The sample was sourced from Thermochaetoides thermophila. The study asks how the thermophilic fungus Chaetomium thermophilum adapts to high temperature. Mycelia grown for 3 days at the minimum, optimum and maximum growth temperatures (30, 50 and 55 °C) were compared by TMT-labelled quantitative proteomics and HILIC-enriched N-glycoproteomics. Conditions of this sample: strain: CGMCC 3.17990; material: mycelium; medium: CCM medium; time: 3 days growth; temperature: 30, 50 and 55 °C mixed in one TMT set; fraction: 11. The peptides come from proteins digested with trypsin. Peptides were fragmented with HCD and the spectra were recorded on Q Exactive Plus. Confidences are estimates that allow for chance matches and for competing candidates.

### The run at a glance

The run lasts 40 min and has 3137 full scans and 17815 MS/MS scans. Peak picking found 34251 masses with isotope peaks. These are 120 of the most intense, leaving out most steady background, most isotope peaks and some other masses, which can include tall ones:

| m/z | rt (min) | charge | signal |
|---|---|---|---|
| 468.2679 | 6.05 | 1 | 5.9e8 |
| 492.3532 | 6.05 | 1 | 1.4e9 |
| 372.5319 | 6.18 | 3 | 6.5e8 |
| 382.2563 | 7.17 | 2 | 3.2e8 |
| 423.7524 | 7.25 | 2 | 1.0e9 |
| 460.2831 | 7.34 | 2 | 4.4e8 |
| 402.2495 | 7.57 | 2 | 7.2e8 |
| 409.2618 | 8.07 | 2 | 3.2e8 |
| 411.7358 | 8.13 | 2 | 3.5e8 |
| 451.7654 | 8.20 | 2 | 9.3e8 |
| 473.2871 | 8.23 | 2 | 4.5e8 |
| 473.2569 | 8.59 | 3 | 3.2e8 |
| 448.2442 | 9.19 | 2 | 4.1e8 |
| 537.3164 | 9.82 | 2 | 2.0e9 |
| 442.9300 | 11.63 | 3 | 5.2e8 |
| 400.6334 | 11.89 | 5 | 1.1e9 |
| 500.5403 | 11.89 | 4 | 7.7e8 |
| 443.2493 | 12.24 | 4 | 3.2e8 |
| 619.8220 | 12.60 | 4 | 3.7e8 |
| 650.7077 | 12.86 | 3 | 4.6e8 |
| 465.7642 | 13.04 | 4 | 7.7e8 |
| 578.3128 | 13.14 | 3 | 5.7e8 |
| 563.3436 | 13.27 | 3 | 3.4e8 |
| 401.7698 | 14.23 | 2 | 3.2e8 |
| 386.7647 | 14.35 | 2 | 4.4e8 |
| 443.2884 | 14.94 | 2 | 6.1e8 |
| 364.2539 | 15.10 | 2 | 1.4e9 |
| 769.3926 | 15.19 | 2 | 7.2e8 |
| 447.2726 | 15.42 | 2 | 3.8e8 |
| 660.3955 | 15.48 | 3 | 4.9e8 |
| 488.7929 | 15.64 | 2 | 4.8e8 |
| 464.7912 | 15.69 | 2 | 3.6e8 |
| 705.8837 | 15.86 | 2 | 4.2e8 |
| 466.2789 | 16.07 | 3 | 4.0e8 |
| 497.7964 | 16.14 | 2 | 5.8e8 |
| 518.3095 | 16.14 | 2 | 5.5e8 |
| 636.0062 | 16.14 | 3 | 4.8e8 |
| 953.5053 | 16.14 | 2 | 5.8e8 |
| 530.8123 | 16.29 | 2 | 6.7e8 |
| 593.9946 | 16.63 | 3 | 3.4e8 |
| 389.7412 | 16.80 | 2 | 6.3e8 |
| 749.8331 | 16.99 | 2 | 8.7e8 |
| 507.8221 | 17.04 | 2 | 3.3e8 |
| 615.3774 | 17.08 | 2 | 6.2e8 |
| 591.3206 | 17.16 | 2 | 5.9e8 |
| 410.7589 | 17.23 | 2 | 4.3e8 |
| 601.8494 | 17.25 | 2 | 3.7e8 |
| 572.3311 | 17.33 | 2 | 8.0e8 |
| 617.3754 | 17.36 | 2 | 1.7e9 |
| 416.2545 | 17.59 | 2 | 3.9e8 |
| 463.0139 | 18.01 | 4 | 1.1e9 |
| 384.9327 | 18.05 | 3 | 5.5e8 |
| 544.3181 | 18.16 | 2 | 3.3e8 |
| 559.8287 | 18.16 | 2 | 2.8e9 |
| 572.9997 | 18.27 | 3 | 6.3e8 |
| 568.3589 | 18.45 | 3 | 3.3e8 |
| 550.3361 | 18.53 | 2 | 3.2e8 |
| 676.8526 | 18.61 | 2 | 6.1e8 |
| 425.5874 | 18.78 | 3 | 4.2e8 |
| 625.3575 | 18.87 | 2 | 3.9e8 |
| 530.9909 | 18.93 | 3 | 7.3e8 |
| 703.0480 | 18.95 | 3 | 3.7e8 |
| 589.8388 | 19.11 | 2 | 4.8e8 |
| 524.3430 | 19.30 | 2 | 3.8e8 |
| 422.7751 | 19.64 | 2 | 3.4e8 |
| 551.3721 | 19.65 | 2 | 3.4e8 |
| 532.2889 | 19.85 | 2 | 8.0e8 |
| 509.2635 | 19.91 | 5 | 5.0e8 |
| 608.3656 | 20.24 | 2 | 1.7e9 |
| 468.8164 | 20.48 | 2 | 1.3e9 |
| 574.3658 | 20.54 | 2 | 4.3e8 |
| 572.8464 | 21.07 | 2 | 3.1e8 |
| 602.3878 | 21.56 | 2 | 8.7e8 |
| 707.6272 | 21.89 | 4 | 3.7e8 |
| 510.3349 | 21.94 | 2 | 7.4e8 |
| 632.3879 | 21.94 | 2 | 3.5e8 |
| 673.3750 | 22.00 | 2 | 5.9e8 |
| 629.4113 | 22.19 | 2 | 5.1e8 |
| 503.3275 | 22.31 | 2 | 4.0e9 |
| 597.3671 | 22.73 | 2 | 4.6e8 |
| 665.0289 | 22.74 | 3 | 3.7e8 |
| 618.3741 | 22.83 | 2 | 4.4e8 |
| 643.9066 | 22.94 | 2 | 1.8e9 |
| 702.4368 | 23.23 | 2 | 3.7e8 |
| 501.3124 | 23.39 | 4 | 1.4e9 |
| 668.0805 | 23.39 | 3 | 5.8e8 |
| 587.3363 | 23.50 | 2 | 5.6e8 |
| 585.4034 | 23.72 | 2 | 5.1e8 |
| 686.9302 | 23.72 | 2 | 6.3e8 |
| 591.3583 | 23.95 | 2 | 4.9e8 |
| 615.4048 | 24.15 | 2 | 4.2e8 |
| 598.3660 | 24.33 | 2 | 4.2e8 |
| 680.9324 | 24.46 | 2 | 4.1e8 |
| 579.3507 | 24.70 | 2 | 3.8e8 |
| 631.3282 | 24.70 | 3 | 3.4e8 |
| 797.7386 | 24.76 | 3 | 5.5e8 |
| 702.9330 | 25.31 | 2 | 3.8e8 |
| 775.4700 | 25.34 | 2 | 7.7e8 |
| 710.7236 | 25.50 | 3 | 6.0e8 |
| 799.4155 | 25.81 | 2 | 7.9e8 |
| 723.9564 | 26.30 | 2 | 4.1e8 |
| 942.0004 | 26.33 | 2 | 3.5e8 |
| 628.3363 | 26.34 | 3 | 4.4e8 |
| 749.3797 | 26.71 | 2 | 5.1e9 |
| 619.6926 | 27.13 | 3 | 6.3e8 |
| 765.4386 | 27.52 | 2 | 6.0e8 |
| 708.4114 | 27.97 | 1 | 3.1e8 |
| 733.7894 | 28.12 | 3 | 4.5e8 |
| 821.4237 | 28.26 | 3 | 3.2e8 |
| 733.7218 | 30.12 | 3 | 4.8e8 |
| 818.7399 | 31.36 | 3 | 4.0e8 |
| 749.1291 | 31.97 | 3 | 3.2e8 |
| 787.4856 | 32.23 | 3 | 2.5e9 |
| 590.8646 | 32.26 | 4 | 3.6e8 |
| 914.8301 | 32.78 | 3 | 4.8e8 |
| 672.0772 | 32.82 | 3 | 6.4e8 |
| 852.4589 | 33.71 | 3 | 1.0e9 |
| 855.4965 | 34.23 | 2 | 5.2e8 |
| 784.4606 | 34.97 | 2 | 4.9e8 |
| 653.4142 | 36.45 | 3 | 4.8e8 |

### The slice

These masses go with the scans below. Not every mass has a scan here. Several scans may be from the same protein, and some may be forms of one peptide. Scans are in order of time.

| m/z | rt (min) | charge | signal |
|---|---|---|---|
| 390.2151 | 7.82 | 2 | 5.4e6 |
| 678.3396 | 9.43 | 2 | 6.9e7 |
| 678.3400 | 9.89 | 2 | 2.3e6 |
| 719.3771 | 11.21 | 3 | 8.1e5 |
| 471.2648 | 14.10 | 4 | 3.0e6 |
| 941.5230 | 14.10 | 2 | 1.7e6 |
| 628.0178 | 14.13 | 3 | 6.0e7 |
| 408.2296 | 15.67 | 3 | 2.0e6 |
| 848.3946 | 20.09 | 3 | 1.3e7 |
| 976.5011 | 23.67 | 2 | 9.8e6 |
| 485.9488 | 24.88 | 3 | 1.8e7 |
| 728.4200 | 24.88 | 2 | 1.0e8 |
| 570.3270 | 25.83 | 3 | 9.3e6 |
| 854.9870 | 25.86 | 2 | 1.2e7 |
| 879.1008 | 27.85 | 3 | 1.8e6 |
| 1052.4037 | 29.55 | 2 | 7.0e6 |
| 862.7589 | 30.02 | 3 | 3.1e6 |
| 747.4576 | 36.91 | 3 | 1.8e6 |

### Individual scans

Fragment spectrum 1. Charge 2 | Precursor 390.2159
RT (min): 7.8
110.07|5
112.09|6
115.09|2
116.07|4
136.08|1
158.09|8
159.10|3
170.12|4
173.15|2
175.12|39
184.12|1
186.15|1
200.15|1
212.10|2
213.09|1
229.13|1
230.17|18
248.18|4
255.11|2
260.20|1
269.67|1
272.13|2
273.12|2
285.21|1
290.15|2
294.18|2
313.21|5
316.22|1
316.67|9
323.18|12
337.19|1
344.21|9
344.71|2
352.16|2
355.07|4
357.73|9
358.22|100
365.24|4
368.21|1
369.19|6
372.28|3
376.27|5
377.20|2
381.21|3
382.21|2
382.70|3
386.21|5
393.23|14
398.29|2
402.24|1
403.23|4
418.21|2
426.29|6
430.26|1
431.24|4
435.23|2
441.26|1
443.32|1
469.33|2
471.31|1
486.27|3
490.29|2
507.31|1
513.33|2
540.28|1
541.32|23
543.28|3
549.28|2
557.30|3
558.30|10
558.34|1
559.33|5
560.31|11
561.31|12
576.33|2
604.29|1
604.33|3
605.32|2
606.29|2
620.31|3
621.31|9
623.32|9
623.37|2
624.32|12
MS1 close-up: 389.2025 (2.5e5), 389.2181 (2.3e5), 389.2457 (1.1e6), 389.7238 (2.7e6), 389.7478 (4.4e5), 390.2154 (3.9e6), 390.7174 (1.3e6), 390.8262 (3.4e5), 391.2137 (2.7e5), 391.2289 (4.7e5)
Assignments: no ion series assigned
Top hit: unassigned

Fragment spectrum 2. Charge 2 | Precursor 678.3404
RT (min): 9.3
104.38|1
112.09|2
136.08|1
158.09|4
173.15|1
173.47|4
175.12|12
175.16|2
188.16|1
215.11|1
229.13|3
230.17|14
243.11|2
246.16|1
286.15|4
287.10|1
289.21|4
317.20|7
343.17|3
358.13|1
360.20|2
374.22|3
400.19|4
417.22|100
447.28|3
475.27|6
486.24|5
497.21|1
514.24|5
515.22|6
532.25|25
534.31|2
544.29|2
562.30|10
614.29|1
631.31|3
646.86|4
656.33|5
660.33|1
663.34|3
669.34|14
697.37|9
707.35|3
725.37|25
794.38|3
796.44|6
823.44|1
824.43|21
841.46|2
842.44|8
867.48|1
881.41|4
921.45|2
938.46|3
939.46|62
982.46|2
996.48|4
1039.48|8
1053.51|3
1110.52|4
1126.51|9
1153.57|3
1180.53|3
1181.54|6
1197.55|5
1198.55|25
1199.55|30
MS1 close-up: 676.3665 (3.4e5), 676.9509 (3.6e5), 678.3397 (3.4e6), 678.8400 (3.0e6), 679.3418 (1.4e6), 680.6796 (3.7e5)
Assignments: 175.12 = y1 +R; 246.16 = y2 +A; 360.20 = y4 +GG; 417.22 = y5 +G; 532.25 = y6 +N[Deamidated]; 631.31 = y7 +V; 794.38 = y8 +Y; 881.41 = y9 +S; 982.46 = y10 +T; 1039.48 = y11 +G; 317.20 = b1 +[TMT6plex]-S; 374.22 = b2 +G; 475.27 = b3 +T; 562.30 = b4 +S; 725.37 = b5 +Y; 824.43 = b6 +V; 939.46 = b7 +N[Deamidated]; 996.48 = b8 +G; 1053.51 = b9 +G; 1110.52 = b10 +G; 158.09 = y1-NH3; 229.13 = y2-NH3; 286.15 = y3-NH3; 343.17 = y4-NH3; 400.19 = y5-NH3; 515.22 = y6-NH3; 614.29 = y7-NH3; 544.29 = b4-H2O; 707.35 = b5-H2O; 921.45 = b7-H2O; 289.21 = a1; 447.28 = a3; 534.31 = a4; 697.37 = a5; 796.44 = a6; 669.34 = p-H2O 2+; 243.11 = int(GGGA); 287.10 = int(N[Deamidated]GGG); 112.09 = Imm-R-NH3; 136.08 = Imm-Y; 230.17 = intact tag
Top hit: [TMT6plex]-SGTSYVN[Deamidated]GGGAR (0.99)

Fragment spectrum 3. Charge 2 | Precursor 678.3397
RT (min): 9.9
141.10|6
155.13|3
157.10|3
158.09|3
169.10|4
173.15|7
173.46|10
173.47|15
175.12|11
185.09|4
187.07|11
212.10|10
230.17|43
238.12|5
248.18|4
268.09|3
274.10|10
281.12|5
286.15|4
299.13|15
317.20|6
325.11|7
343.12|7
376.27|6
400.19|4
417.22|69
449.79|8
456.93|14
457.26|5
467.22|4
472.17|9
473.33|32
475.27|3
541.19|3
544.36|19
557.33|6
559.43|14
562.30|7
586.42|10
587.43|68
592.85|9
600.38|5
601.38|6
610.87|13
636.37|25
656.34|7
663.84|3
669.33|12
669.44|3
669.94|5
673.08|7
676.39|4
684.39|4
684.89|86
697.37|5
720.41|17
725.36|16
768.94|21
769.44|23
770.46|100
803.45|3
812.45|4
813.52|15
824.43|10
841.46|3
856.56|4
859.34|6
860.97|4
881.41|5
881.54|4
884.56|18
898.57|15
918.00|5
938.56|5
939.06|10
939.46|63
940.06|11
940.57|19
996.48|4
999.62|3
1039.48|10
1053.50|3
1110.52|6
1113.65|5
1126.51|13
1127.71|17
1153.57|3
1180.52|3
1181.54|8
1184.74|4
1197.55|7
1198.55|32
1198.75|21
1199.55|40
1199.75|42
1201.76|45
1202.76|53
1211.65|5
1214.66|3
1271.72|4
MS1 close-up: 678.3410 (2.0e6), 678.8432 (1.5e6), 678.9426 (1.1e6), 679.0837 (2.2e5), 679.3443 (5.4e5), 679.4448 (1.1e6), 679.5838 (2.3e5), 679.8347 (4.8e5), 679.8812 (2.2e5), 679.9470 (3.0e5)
The same precursor as scan 2. The peaks in common include that scan's b7, b8, b9, b10, y1, y5, y9 and y11.
Assignments: 175.12 = y1 +R; 417.22 = y5; 881.41 = y9; 1039.48 = y11 +GT; 317.20 = b1 +[TMT6plex]-S; 475.27 = b3 +GT; 562.30 = b4 +S; 725.36 = b5 +Y; 824.43 = b6 +V; 939.46 = b7 +N[Deamidated]; 996.48 = b8 +G; 1053.50 = b9 +G; 1110.52 = b10 +G; 158.09 = y1-NH3; 286.15 = y3-NH3; 400.19 = y5-NH3; 457.26 = b3-H2O; 697.37 = a5; 669.33 = p-H2O 2+; 230.17 = intact tag
Top hit: [TMT6plex]-SGTSYVN[Deamidated]GGGAR (0.99)

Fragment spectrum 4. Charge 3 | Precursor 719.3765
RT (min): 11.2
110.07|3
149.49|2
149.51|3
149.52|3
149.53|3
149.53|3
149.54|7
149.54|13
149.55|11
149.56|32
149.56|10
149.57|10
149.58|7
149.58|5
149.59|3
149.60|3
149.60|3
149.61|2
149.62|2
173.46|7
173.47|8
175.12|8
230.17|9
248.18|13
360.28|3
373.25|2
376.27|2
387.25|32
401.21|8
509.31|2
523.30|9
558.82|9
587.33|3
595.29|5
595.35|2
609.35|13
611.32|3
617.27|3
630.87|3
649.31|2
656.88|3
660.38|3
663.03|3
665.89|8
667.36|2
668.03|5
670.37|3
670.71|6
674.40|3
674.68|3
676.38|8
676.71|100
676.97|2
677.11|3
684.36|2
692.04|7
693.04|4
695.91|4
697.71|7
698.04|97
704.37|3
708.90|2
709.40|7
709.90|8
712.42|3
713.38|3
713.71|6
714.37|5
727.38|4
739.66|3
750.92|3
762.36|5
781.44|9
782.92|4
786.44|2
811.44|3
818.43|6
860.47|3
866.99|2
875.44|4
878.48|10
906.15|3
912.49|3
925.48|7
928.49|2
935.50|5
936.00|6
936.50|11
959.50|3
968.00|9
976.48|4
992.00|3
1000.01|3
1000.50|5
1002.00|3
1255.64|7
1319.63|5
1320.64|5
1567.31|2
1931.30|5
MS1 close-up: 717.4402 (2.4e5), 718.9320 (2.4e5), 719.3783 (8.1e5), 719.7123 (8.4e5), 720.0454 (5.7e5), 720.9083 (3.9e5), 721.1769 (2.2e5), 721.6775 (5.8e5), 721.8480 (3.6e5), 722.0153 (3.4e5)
Assignments: 175.12 = y1 +R; 387.25 = b3 2+ +[TMT6plex]-AK[TMT6plex]D; 523.30 = b7 2+; 558.82 = b8 2+ +A; 609.35 = b9 2+ +T; 665.89 = b10 2+ +L; 709.40 = b11 2+ +S; 782.92 = b12 2+ +M[Oxidation]; 762.36 = y8-CH4SO; 875.44 = y9-CH4SO; 976.48 = y10-CH4SO; 1319.63 = y15-CH4SO; 656.88 = b10-H2O 2+; 698.04 = p-CH4SO 3+; 713.38 = p-H2O 3+; 230.17 = intact tag; 709.90 = b11 2+ iso1; 713.71 = p-H2O 3+ iso1; 1320.64 = y15-CH4SO iso1
Top hit: [TMT6plex]-AK[TMT6plex]DGAGSATLSM[Oxidation]AM[Oxidation]AGAR (0.90)

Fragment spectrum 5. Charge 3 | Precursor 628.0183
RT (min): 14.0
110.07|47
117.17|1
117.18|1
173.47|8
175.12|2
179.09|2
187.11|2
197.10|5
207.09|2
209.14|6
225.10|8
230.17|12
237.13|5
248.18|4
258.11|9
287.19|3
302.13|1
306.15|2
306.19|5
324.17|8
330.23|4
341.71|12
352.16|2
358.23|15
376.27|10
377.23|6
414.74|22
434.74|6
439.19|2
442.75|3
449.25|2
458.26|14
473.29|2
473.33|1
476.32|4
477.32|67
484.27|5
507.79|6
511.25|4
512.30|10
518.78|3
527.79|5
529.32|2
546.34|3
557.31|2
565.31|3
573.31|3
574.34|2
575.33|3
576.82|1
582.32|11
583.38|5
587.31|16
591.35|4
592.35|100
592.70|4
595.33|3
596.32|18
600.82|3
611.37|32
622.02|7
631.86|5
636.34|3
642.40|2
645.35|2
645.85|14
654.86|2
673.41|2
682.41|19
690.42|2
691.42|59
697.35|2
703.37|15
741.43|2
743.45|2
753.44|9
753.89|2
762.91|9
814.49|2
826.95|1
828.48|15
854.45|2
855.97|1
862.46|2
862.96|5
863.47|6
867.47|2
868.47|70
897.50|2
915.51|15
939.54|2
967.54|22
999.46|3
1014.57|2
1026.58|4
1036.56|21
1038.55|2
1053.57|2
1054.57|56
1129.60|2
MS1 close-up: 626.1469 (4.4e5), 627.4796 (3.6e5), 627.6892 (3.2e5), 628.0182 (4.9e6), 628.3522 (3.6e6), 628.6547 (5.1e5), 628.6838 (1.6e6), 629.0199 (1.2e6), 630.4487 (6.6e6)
Assignments: 376.27 = y1 +K[TMT6plex]; 477.32 = y2 +T; 592.35 = y3 +N[Deamidated]; 691.42 = y4 +V; 828.48 = y5 +H; 414.74 = y5 2+; 915.51 = y6 +S; 458.26 = y6 2+; 1014.57 = y7 +V; 507.79 = y7 2+; 1129.60 = y8 +D; 565.31 = y8 2+; 600.82 = y9 2+ +A; 636.34 = y10 2+ +A; 762.91 = y13 2+ +PGV; 287.19 = b1 +[TMT6plex]-G; 358.23 = b2 +A; 512.30 = b4 +PG; 611.37 = b5 +V; 682.41 = b6 +A; 753.44 = b7 +A; 868.47 = b8 +D; 967.54 = b9 +V; 1054.57 = b10 +S; 596.32 = b11 2+ +H; 645.85 = b12 2+ +V; 703.37 = b13 2+ +N[Deamidated]; 753.89 = b14 2+ +T; 574.34 = y3-H2O; 575.33 = y3-NH3; 673.41 = y4-H2O; 897.50 = y6-H2O; 449.25 = y6-H2O 2+; 1036.56 = b10-H2O; 587.31 = b11-H2O 2+; 330.23 = a2; 583.38 = a5; 939.54 = a9; 1026.58 = a10; 622.02 = p-H2O 3+; 187.11 = int(VS); 197.10 = int(SH-CO); 207.09 = int(SH-H2O); 209.14 = int(HV-CO); 225.10 = int(SH); 237.13 = int(HV); 258.11 = int(AAD); 302.13 = int(DVS); 306.15 = int(VSH-H2O); 324.17 = int(VSH); 352.16 = int(HVN[Deamidated]); 439.19 = int(DVSH); 511.25 = int(PGVAAD); 110.07 = Imm-H; 230.17 = intact tag
Top hit: [TMT6plex]-GAPGVAADVSHVN[Deamidated]TK[TMT6plex] (0.99)

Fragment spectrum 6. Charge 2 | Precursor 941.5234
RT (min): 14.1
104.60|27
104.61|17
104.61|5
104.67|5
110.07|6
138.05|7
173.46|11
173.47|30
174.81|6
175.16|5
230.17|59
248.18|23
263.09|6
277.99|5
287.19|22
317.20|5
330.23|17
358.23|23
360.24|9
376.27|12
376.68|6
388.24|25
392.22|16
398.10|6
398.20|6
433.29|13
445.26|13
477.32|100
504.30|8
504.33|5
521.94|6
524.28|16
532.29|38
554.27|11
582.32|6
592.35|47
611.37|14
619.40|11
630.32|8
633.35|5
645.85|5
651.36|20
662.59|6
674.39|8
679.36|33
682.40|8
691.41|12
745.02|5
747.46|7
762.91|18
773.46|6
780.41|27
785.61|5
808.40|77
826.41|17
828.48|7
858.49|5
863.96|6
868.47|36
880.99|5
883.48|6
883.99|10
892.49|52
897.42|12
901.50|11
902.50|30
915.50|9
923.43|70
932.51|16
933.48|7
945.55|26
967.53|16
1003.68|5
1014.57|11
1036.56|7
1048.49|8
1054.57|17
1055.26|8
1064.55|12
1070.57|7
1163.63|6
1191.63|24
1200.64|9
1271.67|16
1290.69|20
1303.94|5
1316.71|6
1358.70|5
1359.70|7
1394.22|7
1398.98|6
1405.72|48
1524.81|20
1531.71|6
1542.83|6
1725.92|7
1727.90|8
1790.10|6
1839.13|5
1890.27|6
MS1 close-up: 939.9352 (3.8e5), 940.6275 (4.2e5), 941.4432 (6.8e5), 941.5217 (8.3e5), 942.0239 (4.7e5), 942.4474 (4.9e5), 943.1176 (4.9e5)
Same neutral mass as scan 5, at another charge and at about the same time. Recurring here: that scan's y1, y2, y3, y4, y5, y6, y7 and y13 2+.
Assignments: 376.27 = y1 +K[TMT6plex]; 477.32 = y2 +T; 592.35 = y3 +N[Deamidated]; 691.41 = y4 +V; 828.48 = y5 +H; 915.50 = y6 +S; 1014.57 = y7 +V; 1200.64 = y9 +AD; 1271.67 = y10 +A; 1524.81 = y13 +PGV; 762.91 = y13 2+; 287.19 = b1 +[TMT6plex]-G; 358.23 = b2 +A; 611.37 = b5 +PGV; 682.40 = b6 +A; 868.47 = b8 +AD; 967.53 = b9 +V; 1054.57 = b10 +S; 1191.63 = b11 +H; 1290.69 = b12 +V; 645.85 = b12 2+; 1405.72 = b13 +N[Deamidated]; 674.39 = y4-NH3; 1036.56 = b10-H2O; 330.23 = a2; 1163.63 = a11; 932.51 = p-H2O 2+; 110.07 = Imm-H; 230.17 = intact tag
Top hit: [TMT6plex]-GAPGVAADVSHVN[Deamidated]TK[TMT6plex] (0.99)

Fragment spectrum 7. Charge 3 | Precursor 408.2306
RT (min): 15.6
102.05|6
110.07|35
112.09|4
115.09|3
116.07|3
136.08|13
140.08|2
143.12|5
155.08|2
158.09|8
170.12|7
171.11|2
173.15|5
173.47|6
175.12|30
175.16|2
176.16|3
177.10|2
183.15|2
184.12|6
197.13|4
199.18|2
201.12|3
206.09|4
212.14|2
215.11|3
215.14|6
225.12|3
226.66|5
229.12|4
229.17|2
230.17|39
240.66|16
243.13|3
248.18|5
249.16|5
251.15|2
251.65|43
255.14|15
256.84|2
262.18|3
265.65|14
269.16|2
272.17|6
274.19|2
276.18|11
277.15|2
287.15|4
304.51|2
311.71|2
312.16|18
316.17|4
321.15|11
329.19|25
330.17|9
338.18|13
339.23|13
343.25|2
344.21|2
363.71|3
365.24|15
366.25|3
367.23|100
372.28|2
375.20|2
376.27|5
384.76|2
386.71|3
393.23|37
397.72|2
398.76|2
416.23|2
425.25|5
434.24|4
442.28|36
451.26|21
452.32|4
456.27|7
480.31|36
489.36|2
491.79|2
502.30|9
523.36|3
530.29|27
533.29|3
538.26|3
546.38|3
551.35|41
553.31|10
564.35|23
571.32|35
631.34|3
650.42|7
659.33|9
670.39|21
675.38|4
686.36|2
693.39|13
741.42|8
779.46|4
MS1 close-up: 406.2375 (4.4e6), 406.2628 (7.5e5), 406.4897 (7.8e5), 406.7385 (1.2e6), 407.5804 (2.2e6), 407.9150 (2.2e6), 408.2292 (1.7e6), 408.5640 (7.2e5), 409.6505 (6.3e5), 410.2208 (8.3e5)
Assignments: 175.12 = y1 +R; 338.18 = y2 +Y; 451.26 = y3 +L; 564.35 = y4 +L; 693.39 = y5 +E; 393.23 = b1 +[TMT6plex]-Y; 530.29 = b2 +H; 265.65 = b2 2+; 659.33 = b3 +E; 330.17 = b3 2+; 386.71 = b4 2+ +L; 158.09 = y1-NH3; 321.15 = y2-NH3; 434.24 = y3-NH3; 675.38 = y5-H2O; 365.24 = a1; 502.30 = a2; 631.34 = a3; 102.05 = Imm-E; 110.07 = Imm-H; 112.09 = Imm-R-NH3; 136.08 = Imm-Y; 230.17 = intact tag
Top hit: [TMT6plex]-YHELLYR (0.99)
Probably co-isolated: [TMT6plex]-HLAVELGPR (3+), giving 272.17 = y2; 329.19 = y3; 442.28 = y4; 480.31 = b2; 551.35 = b3; 571.32 = y5; 650.42 = b4; 670.39 = y6; 741.42 = y7; 779.46 = b5

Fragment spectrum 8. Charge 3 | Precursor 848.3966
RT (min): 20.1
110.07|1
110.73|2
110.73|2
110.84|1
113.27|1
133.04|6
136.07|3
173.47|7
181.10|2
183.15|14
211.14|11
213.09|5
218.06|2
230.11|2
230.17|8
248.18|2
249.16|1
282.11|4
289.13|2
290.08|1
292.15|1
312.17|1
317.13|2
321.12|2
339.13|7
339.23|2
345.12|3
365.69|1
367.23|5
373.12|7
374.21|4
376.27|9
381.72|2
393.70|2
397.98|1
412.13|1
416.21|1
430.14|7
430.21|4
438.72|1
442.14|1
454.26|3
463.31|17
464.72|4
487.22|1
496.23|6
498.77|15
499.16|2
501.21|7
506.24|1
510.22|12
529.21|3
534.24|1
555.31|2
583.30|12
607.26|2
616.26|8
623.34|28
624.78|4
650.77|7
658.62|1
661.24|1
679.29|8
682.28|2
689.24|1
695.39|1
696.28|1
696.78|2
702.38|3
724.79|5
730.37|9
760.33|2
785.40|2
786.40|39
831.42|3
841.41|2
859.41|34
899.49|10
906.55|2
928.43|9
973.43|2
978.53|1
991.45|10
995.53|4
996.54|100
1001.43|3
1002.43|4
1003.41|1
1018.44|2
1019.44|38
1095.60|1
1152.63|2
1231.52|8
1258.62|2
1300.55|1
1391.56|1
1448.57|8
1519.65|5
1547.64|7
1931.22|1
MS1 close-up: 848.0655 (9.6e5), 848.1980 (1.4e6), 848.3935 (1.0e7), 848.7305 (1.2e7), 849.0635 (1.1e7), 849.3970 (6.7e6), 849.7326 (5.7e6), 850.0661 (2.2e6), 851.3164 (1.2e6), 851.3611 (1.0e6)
Assignments: 376.27 = y1 +K[TMT6plex]; 463.31 = y2 +S; 623.34 = y3 +C[Carbamidomethyl]; 312.17 = y3 2+; 786.40 = y4 +Y; 393.70 = y4 2+; 899.49 = y5 +L; 996.54 = y6 +P; 498.77 = y6 2+; 1095.60 = y7 +V; 1152.63 = y8 +G; 367.23 = b1 +[TMT6plex]-H; 454.26 = b2 +S; 583.30 = b3 +E; 292.15 = b3 2+; 730.37 = b4 +F; 365.69 = b4 2+; 859.41 = b5 +E; 430.21 = b5 2+; 1019.44 = b6 +C[Carbamidomethyl]; 510.22 = b6 2+; 1231.52 = b8 +PD; 616.26 = b8 2+; 1391.56 = b9 +C[Carbamidomethyl]; 696.28 = b9 2+; 1448.57 = b10 +G; 724.79 = b10 2+; 1547.64 = b11 +V; 978.53 = y6-H2O; 1001.43 = b6-H2O; 607.26 = b8-H2O 2+; 339.23 = a1; 555.31 = a3; 702.38 = a4; 831.42 = a5; 991.45 = a6; 1519.65 = a11; 183.15 = int(PL-CO); 211.14 = int(PL); 213.09 = int(PD); 218.06 = int(C[Carbamidomethyl]G); 290.08 = int(EC[Carbamidomethyl]); 317.13 = int(C[Carbamidomethyl]GV); 373.12 = int(C[Carbamidomethyl]PD); 374.21 = int(PLY); 430.14 = int(PDC[Carbamidomethyl]G); 529.21 = int(PDC[Carbamidomethyl]GV); 534.24 = int(PLYC[Carbamidomethyl]); 110.07 = Imm-H; 133.04 = Imm-C(cam); 136.07 = Imm-Y; 230.17 = intact tag; 696.78 = b9 2+ iso1; 1002.43 = b6-H2O iso1
Top hit: [TMT6plex]-HSEFEC[Carbamidomethyl]PDC[Carbamidomethyl]GVPLYC[Carbamidomethyl]SK[TMT6plex] (0.99)

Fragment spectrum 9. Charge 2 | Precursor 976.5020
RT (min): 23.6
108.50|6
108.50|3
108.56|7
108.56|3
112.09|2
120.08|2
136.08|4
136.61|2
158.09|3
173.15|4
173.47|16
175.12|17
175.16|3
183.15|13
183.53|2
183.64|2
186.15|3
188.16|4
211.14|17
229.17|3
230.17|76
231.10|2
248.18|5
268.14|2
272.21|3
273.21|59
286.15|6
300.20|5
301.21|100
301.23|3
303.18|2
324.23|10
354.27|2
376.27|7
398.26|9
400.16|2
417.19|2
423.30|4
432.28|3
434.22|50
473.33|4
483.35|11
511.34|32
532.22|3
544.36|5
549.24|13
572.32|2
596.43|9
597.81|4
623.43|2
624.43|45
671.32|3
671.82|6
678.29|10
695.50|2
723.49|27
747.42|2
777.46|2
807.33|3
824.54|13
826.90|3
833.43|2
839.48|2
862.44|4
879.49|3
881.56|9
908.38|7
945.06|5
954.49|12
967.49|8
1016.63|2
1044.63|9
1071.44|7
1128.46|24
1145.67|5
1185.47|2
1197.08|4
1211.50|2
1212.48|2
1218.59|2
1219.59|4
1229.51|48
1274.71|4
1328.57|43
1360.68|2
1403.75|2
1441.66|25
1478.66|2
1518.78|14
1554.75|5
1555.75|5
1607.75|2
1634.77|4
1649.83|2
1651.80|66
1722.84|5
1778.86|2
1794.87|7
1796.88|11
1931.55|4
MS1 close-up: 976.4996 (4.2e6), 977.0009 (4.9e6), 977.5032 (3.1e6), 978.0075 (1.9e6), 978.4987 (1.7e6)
Assignments: 175.12 = y1 +R; 303.18 = y2 +Q; 434.22 = y3 +M; 549.24 = y4 +D; 678.29 = y5 +E; 807.33 = y6 +E; 908.38 = y7 +T; 1071.44 = y8 +Y; 1128.46 = y9 +G; 1229.51 = y10 +T; 1328.57 = y11 +V; 1441.66 = y12 +I; 1554.75 = y13 +I; 1651.80 = y14 +P; 301.21 = b1 +[TMT6plex]-A; 398.26 = b2 +P; 511.34 = b3 +I; 624.43 = b4 +I; 723.49 = b5 +V; 824.54 = b6 +T; 881.56 = b7 +G; 1044.63 = b8 +Y; 1145.67 = b9 +T; 1274.71 = b10 +E; 1403.75 = b11 +E; 1518.78 = b12 +D; 1649.83 = b13 +M; 158.09 = y1-NH3; 286.15 = y2-NH3; 417.19 = y3-NH3; 532.22 = y4-NH3; 1211.50 = y10-H2O; 1212.48 = y10-NH3; 1634.77 = y14-NH3; 273.21 = a1; 483.35 = a3; 596.43 = a4; 695.50 = a5; 1016.63 = a8; 967.49 = p-H2O 2+; 183.15 = int(PI-CO); 211.14 = int(PI); 231.10 = int(TE); 324.23 = int(PII); 423.30 = int(PIIV); 112.09 = Imm-R-NH3; 136.08 = Imm-Y; 230.17 = intact tag; 1555.75 = y13 iso1
Top hit: [TMT6plex]-APIIVTGYTEEDMQR (0.99)

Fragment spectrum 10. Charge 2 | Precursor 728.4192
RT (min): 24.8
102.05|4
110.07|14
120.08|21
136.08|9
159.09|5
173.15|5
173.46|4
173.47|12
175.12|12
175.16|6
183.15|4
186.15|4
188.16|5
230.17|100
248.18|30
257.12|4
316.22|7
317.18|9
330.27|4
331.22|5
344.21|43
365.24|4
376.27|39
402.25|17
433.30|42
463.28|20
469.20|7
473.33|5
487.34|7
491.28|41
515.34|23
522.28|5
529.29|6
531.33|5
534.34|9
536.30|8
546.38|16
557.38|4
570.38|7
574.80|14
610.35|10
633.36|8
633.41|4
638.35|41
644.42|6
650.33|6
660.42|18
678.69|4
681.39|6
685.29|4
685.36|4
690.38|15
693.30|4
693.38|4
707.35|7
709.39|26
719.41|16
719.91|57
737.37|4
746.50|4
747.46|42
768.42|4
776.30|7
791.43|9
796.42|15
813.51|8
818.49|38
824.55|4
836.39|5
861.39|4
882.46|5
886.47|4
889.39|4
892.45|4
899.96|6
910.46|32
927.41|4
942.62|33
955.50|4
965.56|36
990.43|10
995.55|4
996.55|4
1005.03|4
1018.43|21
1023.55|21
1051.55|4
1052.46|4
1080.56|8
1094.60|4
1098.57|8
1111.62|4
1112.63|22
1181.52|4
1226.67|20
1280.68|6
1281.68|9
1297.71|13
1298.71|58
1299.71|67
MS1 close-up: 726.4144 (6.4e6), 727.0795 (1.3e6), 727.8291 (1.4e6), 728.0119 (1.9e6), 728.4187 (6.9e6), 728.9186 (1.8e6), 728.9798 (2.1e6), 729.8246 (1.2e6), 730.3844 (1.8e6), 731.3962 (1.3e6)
Assignments: 376.27 = y1 +K[TMT6plex]; 433.30 = y2 +G; 546.38 = y3 +I; 660.42 = y4 +N; 747.46 = y5 +S; 818.49 = y6 +A; 965.56 = y7 +F; 1112.63 = y8 +F; 344.21 = b1 +[TMT6plex]-N; 491.28 = b2 +F; 638.35 = b3 +F; 709.39 = b4 +A; 796.42 = b5 +S; 910.46 = b6 +N; 1023.55 = b7 +I; 1080.56 = b8 +G; 892.45 = b6-H2O; 316.22 = a1; 463.28 = a2; 610.35 = a3; 681.39 = a4; 768.42 = a5; 882.46 = a6; 995.55 = a7; 719.41 = p-H2O 2+; 719.91 = p-NH3 2+; 120.08 = Imm-F; 230.17 = intact tag; 996.55 = a7 iso1
Top hit: [TMT6plex]-NFFASNIGK[TMT6plex] (0.99)

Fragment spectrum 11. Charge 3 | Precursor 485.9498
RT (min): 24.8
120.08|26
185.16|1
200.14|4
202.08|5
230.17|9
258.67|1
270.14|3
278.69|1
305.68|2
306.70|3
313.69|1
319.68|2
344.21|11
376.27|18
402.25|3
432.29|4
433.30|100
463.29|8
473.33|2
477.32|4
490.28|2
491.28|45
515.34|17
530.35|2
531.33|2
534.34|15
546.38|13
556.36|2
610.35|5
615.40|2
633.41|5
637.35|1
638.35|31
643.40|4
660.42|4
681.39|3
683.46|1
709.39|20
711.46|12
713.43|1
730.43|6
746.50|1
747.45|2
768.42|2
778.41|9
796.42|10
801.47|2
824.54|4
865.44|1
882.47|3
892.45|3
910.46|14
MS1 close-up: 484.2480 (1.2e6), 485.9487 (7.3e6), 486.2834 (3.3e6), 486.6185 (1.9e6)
The same neutral mass as scan 10, at another charge and at about the same time. The peaks in common include scan 10's b4, b5, b6, y1, y2, y3, y4 and y5.
Assignments: 376.27 = y1 +K[TMT6plex]; 433.30 = y2 +G; 546.38 = y3 +I; 660.42 = y4 +N; 747.45 = y5 +S; 344.21 = b1 +[TMT6plex]-N; 491.28 = b2 +F; 638.35 = b3 +F; 709.39 = b4 +A; 796.42 = b5 +S; 910.46 = b6 +N; 643.40 = y4-NH3; 730.43 = y5-NH3; 801.47 = y6-NH3; 778.41 = b5-H2O; 892.45 = b6-H2O; 463.29 = a2; 610.35 = a3; 681.39 = a4; 768.42 = a5; 882.47 = a6; 202.08 = int(SN); 120.08 = Imm-F; 230.17 = intact tag
Top hit: [TMT6plex]-NFFASNIGK[TMT6plex] (0.99)

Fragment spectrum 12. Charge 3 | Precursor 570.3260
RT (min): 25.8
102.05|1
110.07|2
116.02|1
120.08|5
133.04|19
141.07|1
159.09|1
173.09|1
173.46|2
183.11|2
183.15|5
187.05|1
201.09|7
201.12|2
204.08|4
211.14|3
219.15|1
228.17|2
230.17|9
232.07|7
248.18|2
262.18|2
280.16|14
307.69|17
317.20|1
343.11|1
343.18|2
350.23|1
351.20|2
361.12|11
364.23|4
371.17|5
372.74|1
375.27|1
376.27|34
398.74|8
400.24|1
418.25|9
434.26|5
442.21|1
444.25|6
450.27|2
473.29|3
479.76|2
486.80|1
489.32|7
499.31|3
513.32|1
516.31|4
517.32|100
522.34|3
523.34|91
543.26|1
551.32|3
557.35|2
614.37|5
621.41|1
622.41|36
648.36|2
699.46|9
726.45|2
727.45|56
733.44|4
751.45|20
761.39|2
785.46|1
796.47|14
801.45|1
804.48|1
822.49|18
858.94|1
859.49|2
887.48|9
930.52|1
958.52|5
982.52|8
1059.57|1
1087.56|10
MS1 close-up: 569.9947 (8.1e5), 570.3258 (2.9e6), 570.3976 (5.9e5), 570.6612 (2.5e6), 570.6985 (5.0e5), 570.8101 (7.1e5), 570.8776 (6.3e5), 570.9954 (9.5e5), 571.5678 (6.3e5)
Assignments: 376.27 = y1 +K[TMT6plex]; 523.34 = y2 +F; 262.18 = y2 2+; 622.41 = y3 +V; 751.45 = y4 +E; 822.49 = y5 +A; 982.52 = y6 +C[Carbamidomethyl]; 317.20 = b1 +[TMT6plex]-S; 418.25 = b2 +T; 517.32 = b3 +V; 614.37 = b4 +P; 727.45 = b5 +I; 887.48 = b6 +C[Carbamidomethyl]; 958.52 = b7 +A; 1087.56 = b8 +E; 733.44 = y4-H2O; 804.48 = y5-H2O; 400.24 = b2-H2O; 499.31 = b3-H2O; 489.32 = a3; 699.46 = a5; 859.49 = a6; 930.52 = a7; 1059.57 = a8; 173.09 = int(AE-CO); 183.11 = int(TV-H2O); 183.15 = int(PI-CO); 201.09 = int(AE); 201.12 = int(TV); 204.08 = int(C[Carbamidomethyl]A-CO); 211.14 = int(PI); 232.07 = int(C[Carbamidomethyl]A); 343.11 = int(C[Carbamidomethyl]AE-H2O); 361.12 = int(C[Carbamidomethyl]AE); 371.17 = int(PIC[Carbamidomethyl]); 442.21 = int(PIC[Carbamidomethyl]A); 102.05 = Imm-E; 120.08 = Imm-F; 133.04 = Imm-C(cam); 230.17 = intact tag
Top hit: [TMT6plex]-STVPIC[Carbamidomethyl]AEVFK[TMT6plex] (0.99)

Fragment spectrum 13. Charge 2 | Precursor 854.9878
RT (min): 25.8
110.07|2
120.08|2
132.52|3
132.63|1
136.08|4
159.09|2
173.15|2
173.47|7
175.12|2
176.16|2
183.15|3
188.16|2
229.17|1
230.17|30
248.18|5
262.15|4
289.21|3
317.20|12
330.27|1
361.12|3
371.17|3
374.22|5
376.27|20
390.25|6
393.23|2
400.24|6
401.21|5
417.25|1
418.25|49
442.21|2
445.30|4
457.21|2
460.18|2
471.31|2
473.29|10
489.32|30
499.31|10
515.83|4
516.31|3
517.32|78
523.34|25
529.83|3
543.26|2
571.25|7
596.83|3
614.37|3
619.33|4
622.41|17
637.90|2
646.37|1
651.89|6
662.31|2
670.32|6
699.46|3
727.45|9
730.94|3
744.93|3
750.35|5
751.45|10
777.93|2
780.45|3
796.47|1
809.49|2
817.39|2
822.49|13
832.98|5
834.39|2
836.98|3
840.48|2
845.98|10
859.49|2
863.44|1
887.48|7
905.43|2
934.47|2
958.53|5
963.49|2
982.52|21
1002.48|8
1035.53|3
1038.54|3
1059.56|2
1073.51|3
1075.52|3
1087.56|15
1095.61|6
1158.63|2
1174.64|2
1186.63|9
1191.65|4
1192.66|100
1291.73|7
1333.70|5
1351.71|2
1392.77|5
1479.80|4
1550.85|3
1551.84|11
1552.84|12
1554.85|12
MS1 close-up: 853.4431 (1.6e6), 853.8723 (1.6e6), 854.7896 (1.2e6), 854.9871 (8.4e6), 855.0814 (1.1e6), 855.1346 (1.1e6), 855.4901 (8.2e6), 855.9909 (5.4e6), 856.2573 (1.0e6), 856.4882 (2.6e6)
Same neutral mass as scan 12, at another charge and at about the same time. Recurring here: that scan's b7, b8, y1, y2, y3, y4, y5 and y6.
Assignments: 376.27 = y1 +K[TMT6plex]; 523.34 = y2 +F; 622.41 = y3 +V; 751.45 = y4 +E; 822.49 = y5 +A; 982.52 = y6 +C[Carbamidomethyl]; 1095.61 = y7 +I; 1192.66 = y8 +P; 596.83 = y8 2+; 1291.73 = y9 +V; 646.37 = y9 2+; 1392.77 = y10 +T; 317.20 = b1 +[TMT6plex]-S; 418.25 = b2 +T; 517.32 = b3 +V; 614.37 = b4 +P; 727.45 = b5 +I; 887.48 = b6 +C[Carbamidomethyl]; 958.53 = b7 +A; 1087.56 = b8 +E; 1186.63 = b9 +V; 1333.70 = b10 +F; 1174.64 = y8-H2O; 400.24 = b2-H2O; 499.31 = b3-H2O; 289.21 = a1; 390.25 = a2; 489.32 = a3; 699.46 = a5; 859.49 = a6; 1059.56 = a8; 845.98 = p-H2O 2+; 361.12 = int(C[Carbamidomethyl]AE); 371.17 = int(PIC[Carbamidomethyl]); 442.21 = int(PIC[Carbamidomethyl]A); 460.18 = int(C[Carbamidomethyl]AEV); 571.25 = int(PIC[Carbamidomethyl]AE); 670.32 = int(PIC[Carbamidomethyl]AEV); 120.08 = Imm-F; 230.17 = intact tag
Top hit: [TMT6plex]-STVPIC[Carbamidomethyl]AEVFK[TMT6plex] (0.99)

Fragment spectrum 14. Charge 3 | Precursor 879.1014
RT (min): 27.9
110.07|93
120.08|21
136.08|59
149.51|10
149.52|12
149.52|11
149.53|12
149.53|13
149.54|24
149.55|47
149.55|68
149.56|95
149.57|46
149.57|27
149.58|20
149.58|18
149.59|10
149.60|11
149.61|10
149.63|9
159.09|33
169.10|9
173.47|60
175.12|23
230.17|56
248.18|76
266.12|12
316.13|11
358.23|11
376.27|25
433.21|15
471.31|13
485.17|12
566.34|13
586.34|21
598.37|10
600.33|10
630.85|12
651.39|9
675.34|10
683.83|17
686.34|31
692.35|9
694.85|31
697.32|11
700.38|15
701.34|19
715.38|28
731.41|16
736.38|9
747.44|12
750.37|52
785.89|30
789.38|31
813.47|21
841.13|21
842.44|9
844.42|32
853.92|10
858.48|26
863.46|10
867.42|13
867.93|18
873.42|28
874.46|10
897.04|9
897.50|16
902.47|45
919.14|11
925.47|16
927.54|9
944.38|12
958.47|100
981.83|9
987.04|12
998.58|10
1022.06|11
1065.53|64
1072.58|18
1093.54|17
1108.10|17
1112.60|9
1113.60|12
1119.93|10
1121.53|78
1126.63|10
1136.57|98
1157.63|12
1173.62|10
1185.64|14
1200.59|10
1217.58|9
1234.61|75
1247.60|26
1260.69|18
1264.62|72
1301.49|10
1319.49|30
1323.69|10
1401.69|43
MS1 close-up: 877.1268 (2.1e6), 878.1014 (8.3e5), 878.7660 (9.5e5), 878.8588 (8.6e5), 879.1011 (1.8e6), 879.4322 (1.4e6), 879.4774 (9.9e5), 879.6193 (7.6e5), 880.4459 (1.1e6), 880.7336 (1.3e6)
Assignments: 175.12 = y1 +R; 433.21 = y4 +NSG; 675.34 = y6 +LE; 789.38 = y7 +N; 902.47 = y8 +L; 1065.53 = y9 +Y; 1136.57 = y10 +A; 1264.62 = y11 +Q; 1401.69 = y12 +H; 701.34 = y12 2+; 358.23 = b1 +[TMT6plex]-Q; 471.31 = b2 +I; 586.34 = b3 +D; 715.38 = b4 +E; 844.42 = b5 +E; 958.47 = b6 +N; 1121.53 = b7 +Y; 1234.61 = b8 +L; 686.34 = b9 2+ +H; 750.37 = b10 2+ +Q; 785.89 = b11 2+ +A; 867.42 = b12 2+ +Y; 1247.60 = y11-NH3; 1217.58 = b8-NH3; 1093.54 = b16-NH3 2+; 873.42 = p-NH3 3+; 266.12 = int(HQ); 110.07 = Imm-H; 136.08 = Imm-Y; 230.17 = intact tag; 867.93 = b12 2+ iso1
Top hit: [TMT6plex]-QIDEENYLHQAYLNLENSGR (0.99)

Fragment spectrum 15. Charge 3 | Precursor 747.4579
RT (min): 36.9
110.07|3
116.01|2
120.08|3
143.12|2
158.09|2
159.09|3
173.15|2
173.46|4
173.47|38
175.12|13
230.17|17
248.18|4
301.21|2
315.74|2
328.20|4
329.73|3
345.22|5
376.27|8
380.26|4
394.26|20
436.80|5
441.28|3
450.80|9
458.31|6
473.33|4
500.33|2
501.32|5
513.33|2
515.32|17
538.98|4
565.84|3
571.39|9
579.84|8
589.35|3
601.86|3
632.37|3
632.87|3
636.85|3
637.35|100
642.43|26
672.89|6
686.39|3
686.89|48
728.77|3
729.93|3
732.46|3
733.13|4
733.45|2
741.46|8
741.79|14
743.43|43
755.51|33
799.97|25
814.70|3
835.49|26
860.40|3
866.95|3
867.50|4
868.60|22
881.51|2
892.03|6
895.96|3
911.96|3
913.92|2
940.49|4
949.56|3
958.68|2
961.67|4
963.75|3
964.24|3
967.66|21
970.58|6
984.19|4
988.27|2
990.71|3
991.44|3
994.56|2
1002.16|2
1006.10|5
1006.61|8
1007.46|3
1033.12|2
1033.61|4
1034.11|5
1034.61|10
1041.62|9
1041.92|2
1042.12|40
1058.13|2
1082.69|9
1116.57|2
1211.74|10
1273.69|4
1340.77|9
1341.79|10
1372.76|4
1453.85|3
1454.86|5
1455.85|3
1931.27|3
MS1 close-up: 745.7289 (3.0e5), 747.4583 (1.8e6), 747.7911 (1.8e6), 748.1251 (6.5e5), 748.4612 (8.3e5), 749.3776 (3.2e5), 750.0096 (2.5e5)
Assignments: 175.12 = y1 +R; 345.22 = y3 +GL; 458.31 = y4 +I; 571.39 = y5 +L; 642.43 = y6 +A; 755.51 = y7 +L; 868.60 = y8 +I; 967.66 = y9 +V; 1082.69 = y10 +D; 1211.74 = y11 +E; 1340.77 = y12 +E; 1453.85 = y13 +I; 970.58 = y15 2+ +K[TMT6plex]E; 301.21 = b1 +[TMT6plex]-A; 329.73 = b2 2+ +K[TMT6plex]; 394.26 = b3 2+ +E; 450.80 = b4 2+ +I; 515.32 = b5 2+ +E; 579.84 = b6 2+ +E; 1273.69 = b7 +D; 637.35 = b7 2+; 1372.76 = b8 +V; 686.89 = b8 2+; 743.43 = b9 2+ +I; 799.97 = b10 2+ +L; 835.49 = b11 2+ +A; 892.03 = b12 2+ +L; 158.09 = y1-NH3; 328.20 = y3-NH3; 441.28 = y4-NH3; 741.46 = p-H2O 3+; 230.17 = intact tag; 741.79 = p-H2O 3+ iso1; 1341.79 = y12 iso1; 1454.86 = y13 iso1
Top hit: [TMT6plex]-AK[TMT6plex]EIEEDVILALIGLR (0.99)

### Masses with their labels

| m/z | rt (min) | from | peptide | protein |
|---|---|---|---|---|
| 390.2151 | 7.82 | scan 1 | no label | - |
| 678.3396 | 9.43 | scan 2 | [TMT6plex]-SGTSYVN[Deamidated]GGGAR | Pectate lyase (G0SBA7) |
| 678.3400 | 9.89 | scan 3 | [TMT6plex]-SGTSYVN[Deamidated]GGGAR | Pectate lyase (G0SBA7) |
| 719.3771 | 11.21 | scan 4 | [TMT6plex]-AK[TMT6plex]DGAGSATLSM[Oxidation]AM[Oxidation]AGAR | Malate dehydrogenase (G0S4Z3) |
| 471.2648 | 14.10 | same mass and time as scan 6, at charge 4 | [TMT6plex]-GAPGVAADVSHVN[Deamidated]TK[TMT6plex] | Malate dehydrogenase (G0S4Z3) |
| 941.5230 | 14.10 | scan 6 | [TMT6plex]-GAPGVAADVSHVN[Deamidated]TK[TMT6plex] | Malate dehydrogenase (G0S4Z3) |
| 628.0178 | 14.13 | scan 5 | [TMT6plex]-GAPGVAADVSHVN[Deamidated]TK[TMT6plex] | Malate dehydrogenase (G0S4Z3) |
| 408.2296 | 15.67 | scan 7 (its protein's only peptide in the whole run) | [TMT6plex]-YHELLYR | RBR-type E3 ubiquitin transferase (G0S2K0) (rests on one peptide) |
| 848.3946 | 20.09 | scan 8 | [TMT6plex]-HSEFEC[Carbamidomethyl]PDC[Carbamidomethyl]GVPLYC[Carbamidomethyl]SK[TMT6plex] | Uncharacterized protein (G0S549) |
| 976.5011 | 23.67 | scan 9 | [TMT6plex]-APIIVTGYTEEDMQR | Uncharacterized protein (G0S549) |
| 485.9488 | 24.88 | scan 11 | [TMT6plex]-NFFASNIGK[TMT6plex] | Pectate lyase (G0SBA7) |
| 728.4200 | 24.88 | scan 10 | [TMT6plex]-NFFASNIGK[TMT6plex] | Pectate lyase (G0SBA7) |
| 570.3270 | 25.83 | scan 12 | [TMT6plex]-STVPIC[Carbamidomethyl]AEVFK[TMT6plex] | Malate dehydrogenase (G0S4Z3) |
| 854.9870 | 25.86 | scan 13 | [TMT6plex]-STVPIC[Carbamidomethyl]AEVFK[TMT6plex] | Malate dehydrogenase (G0S4Z3) |
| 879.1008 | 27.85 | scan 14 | [TMT6plex]-QIDEENYLHQAYLNLENSGR | Putative phosphatidylinositol 4,5-bisphosphate protein (G0SAZ0) |
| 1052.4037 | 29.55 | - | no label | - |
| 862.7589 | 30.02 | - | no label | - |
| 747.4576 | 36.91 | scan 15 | [TMT6plex]-AK[TMT6plex]EIEEDVILALIGLR | Putative phosphatidylinositol 4,5-bisphosphate protein (G0SAZ0) |

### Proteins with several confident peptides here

- Scans 2, 3, 10 and 11: 2 peptides of Pectate lyase (CTHT_0049540, G0SBA7, Chaetomium thermophilum). These scans cover residues 148-159 and 178-186 of its 274 residues.
- Scans 4, 5, 6, 12 and 13: 3 peptides of Malate dehydrogenase (CTHT_0032190, G0S4Z3, Chaetomium thermophilum). These scans cover residues 55-69, 142-152 and 233-250 of its 336 residues.
- Scans 8 and 9: 2 peptides of Uncharacterized protein (CTHT_0024080, G0S549, Chaetomium thermophilum). These scans cover residues 153-169 and 431-445 of its 506 residues.
- Scans 14 and 15: 2 peptides of Putative phosphatidylinositol 4,5-bisphosphate protein (CTHT_0048290, G0SAZ0, Chaetomium thermophilum). These scans cover residues 345-360 and 429-448 of its 940 residues.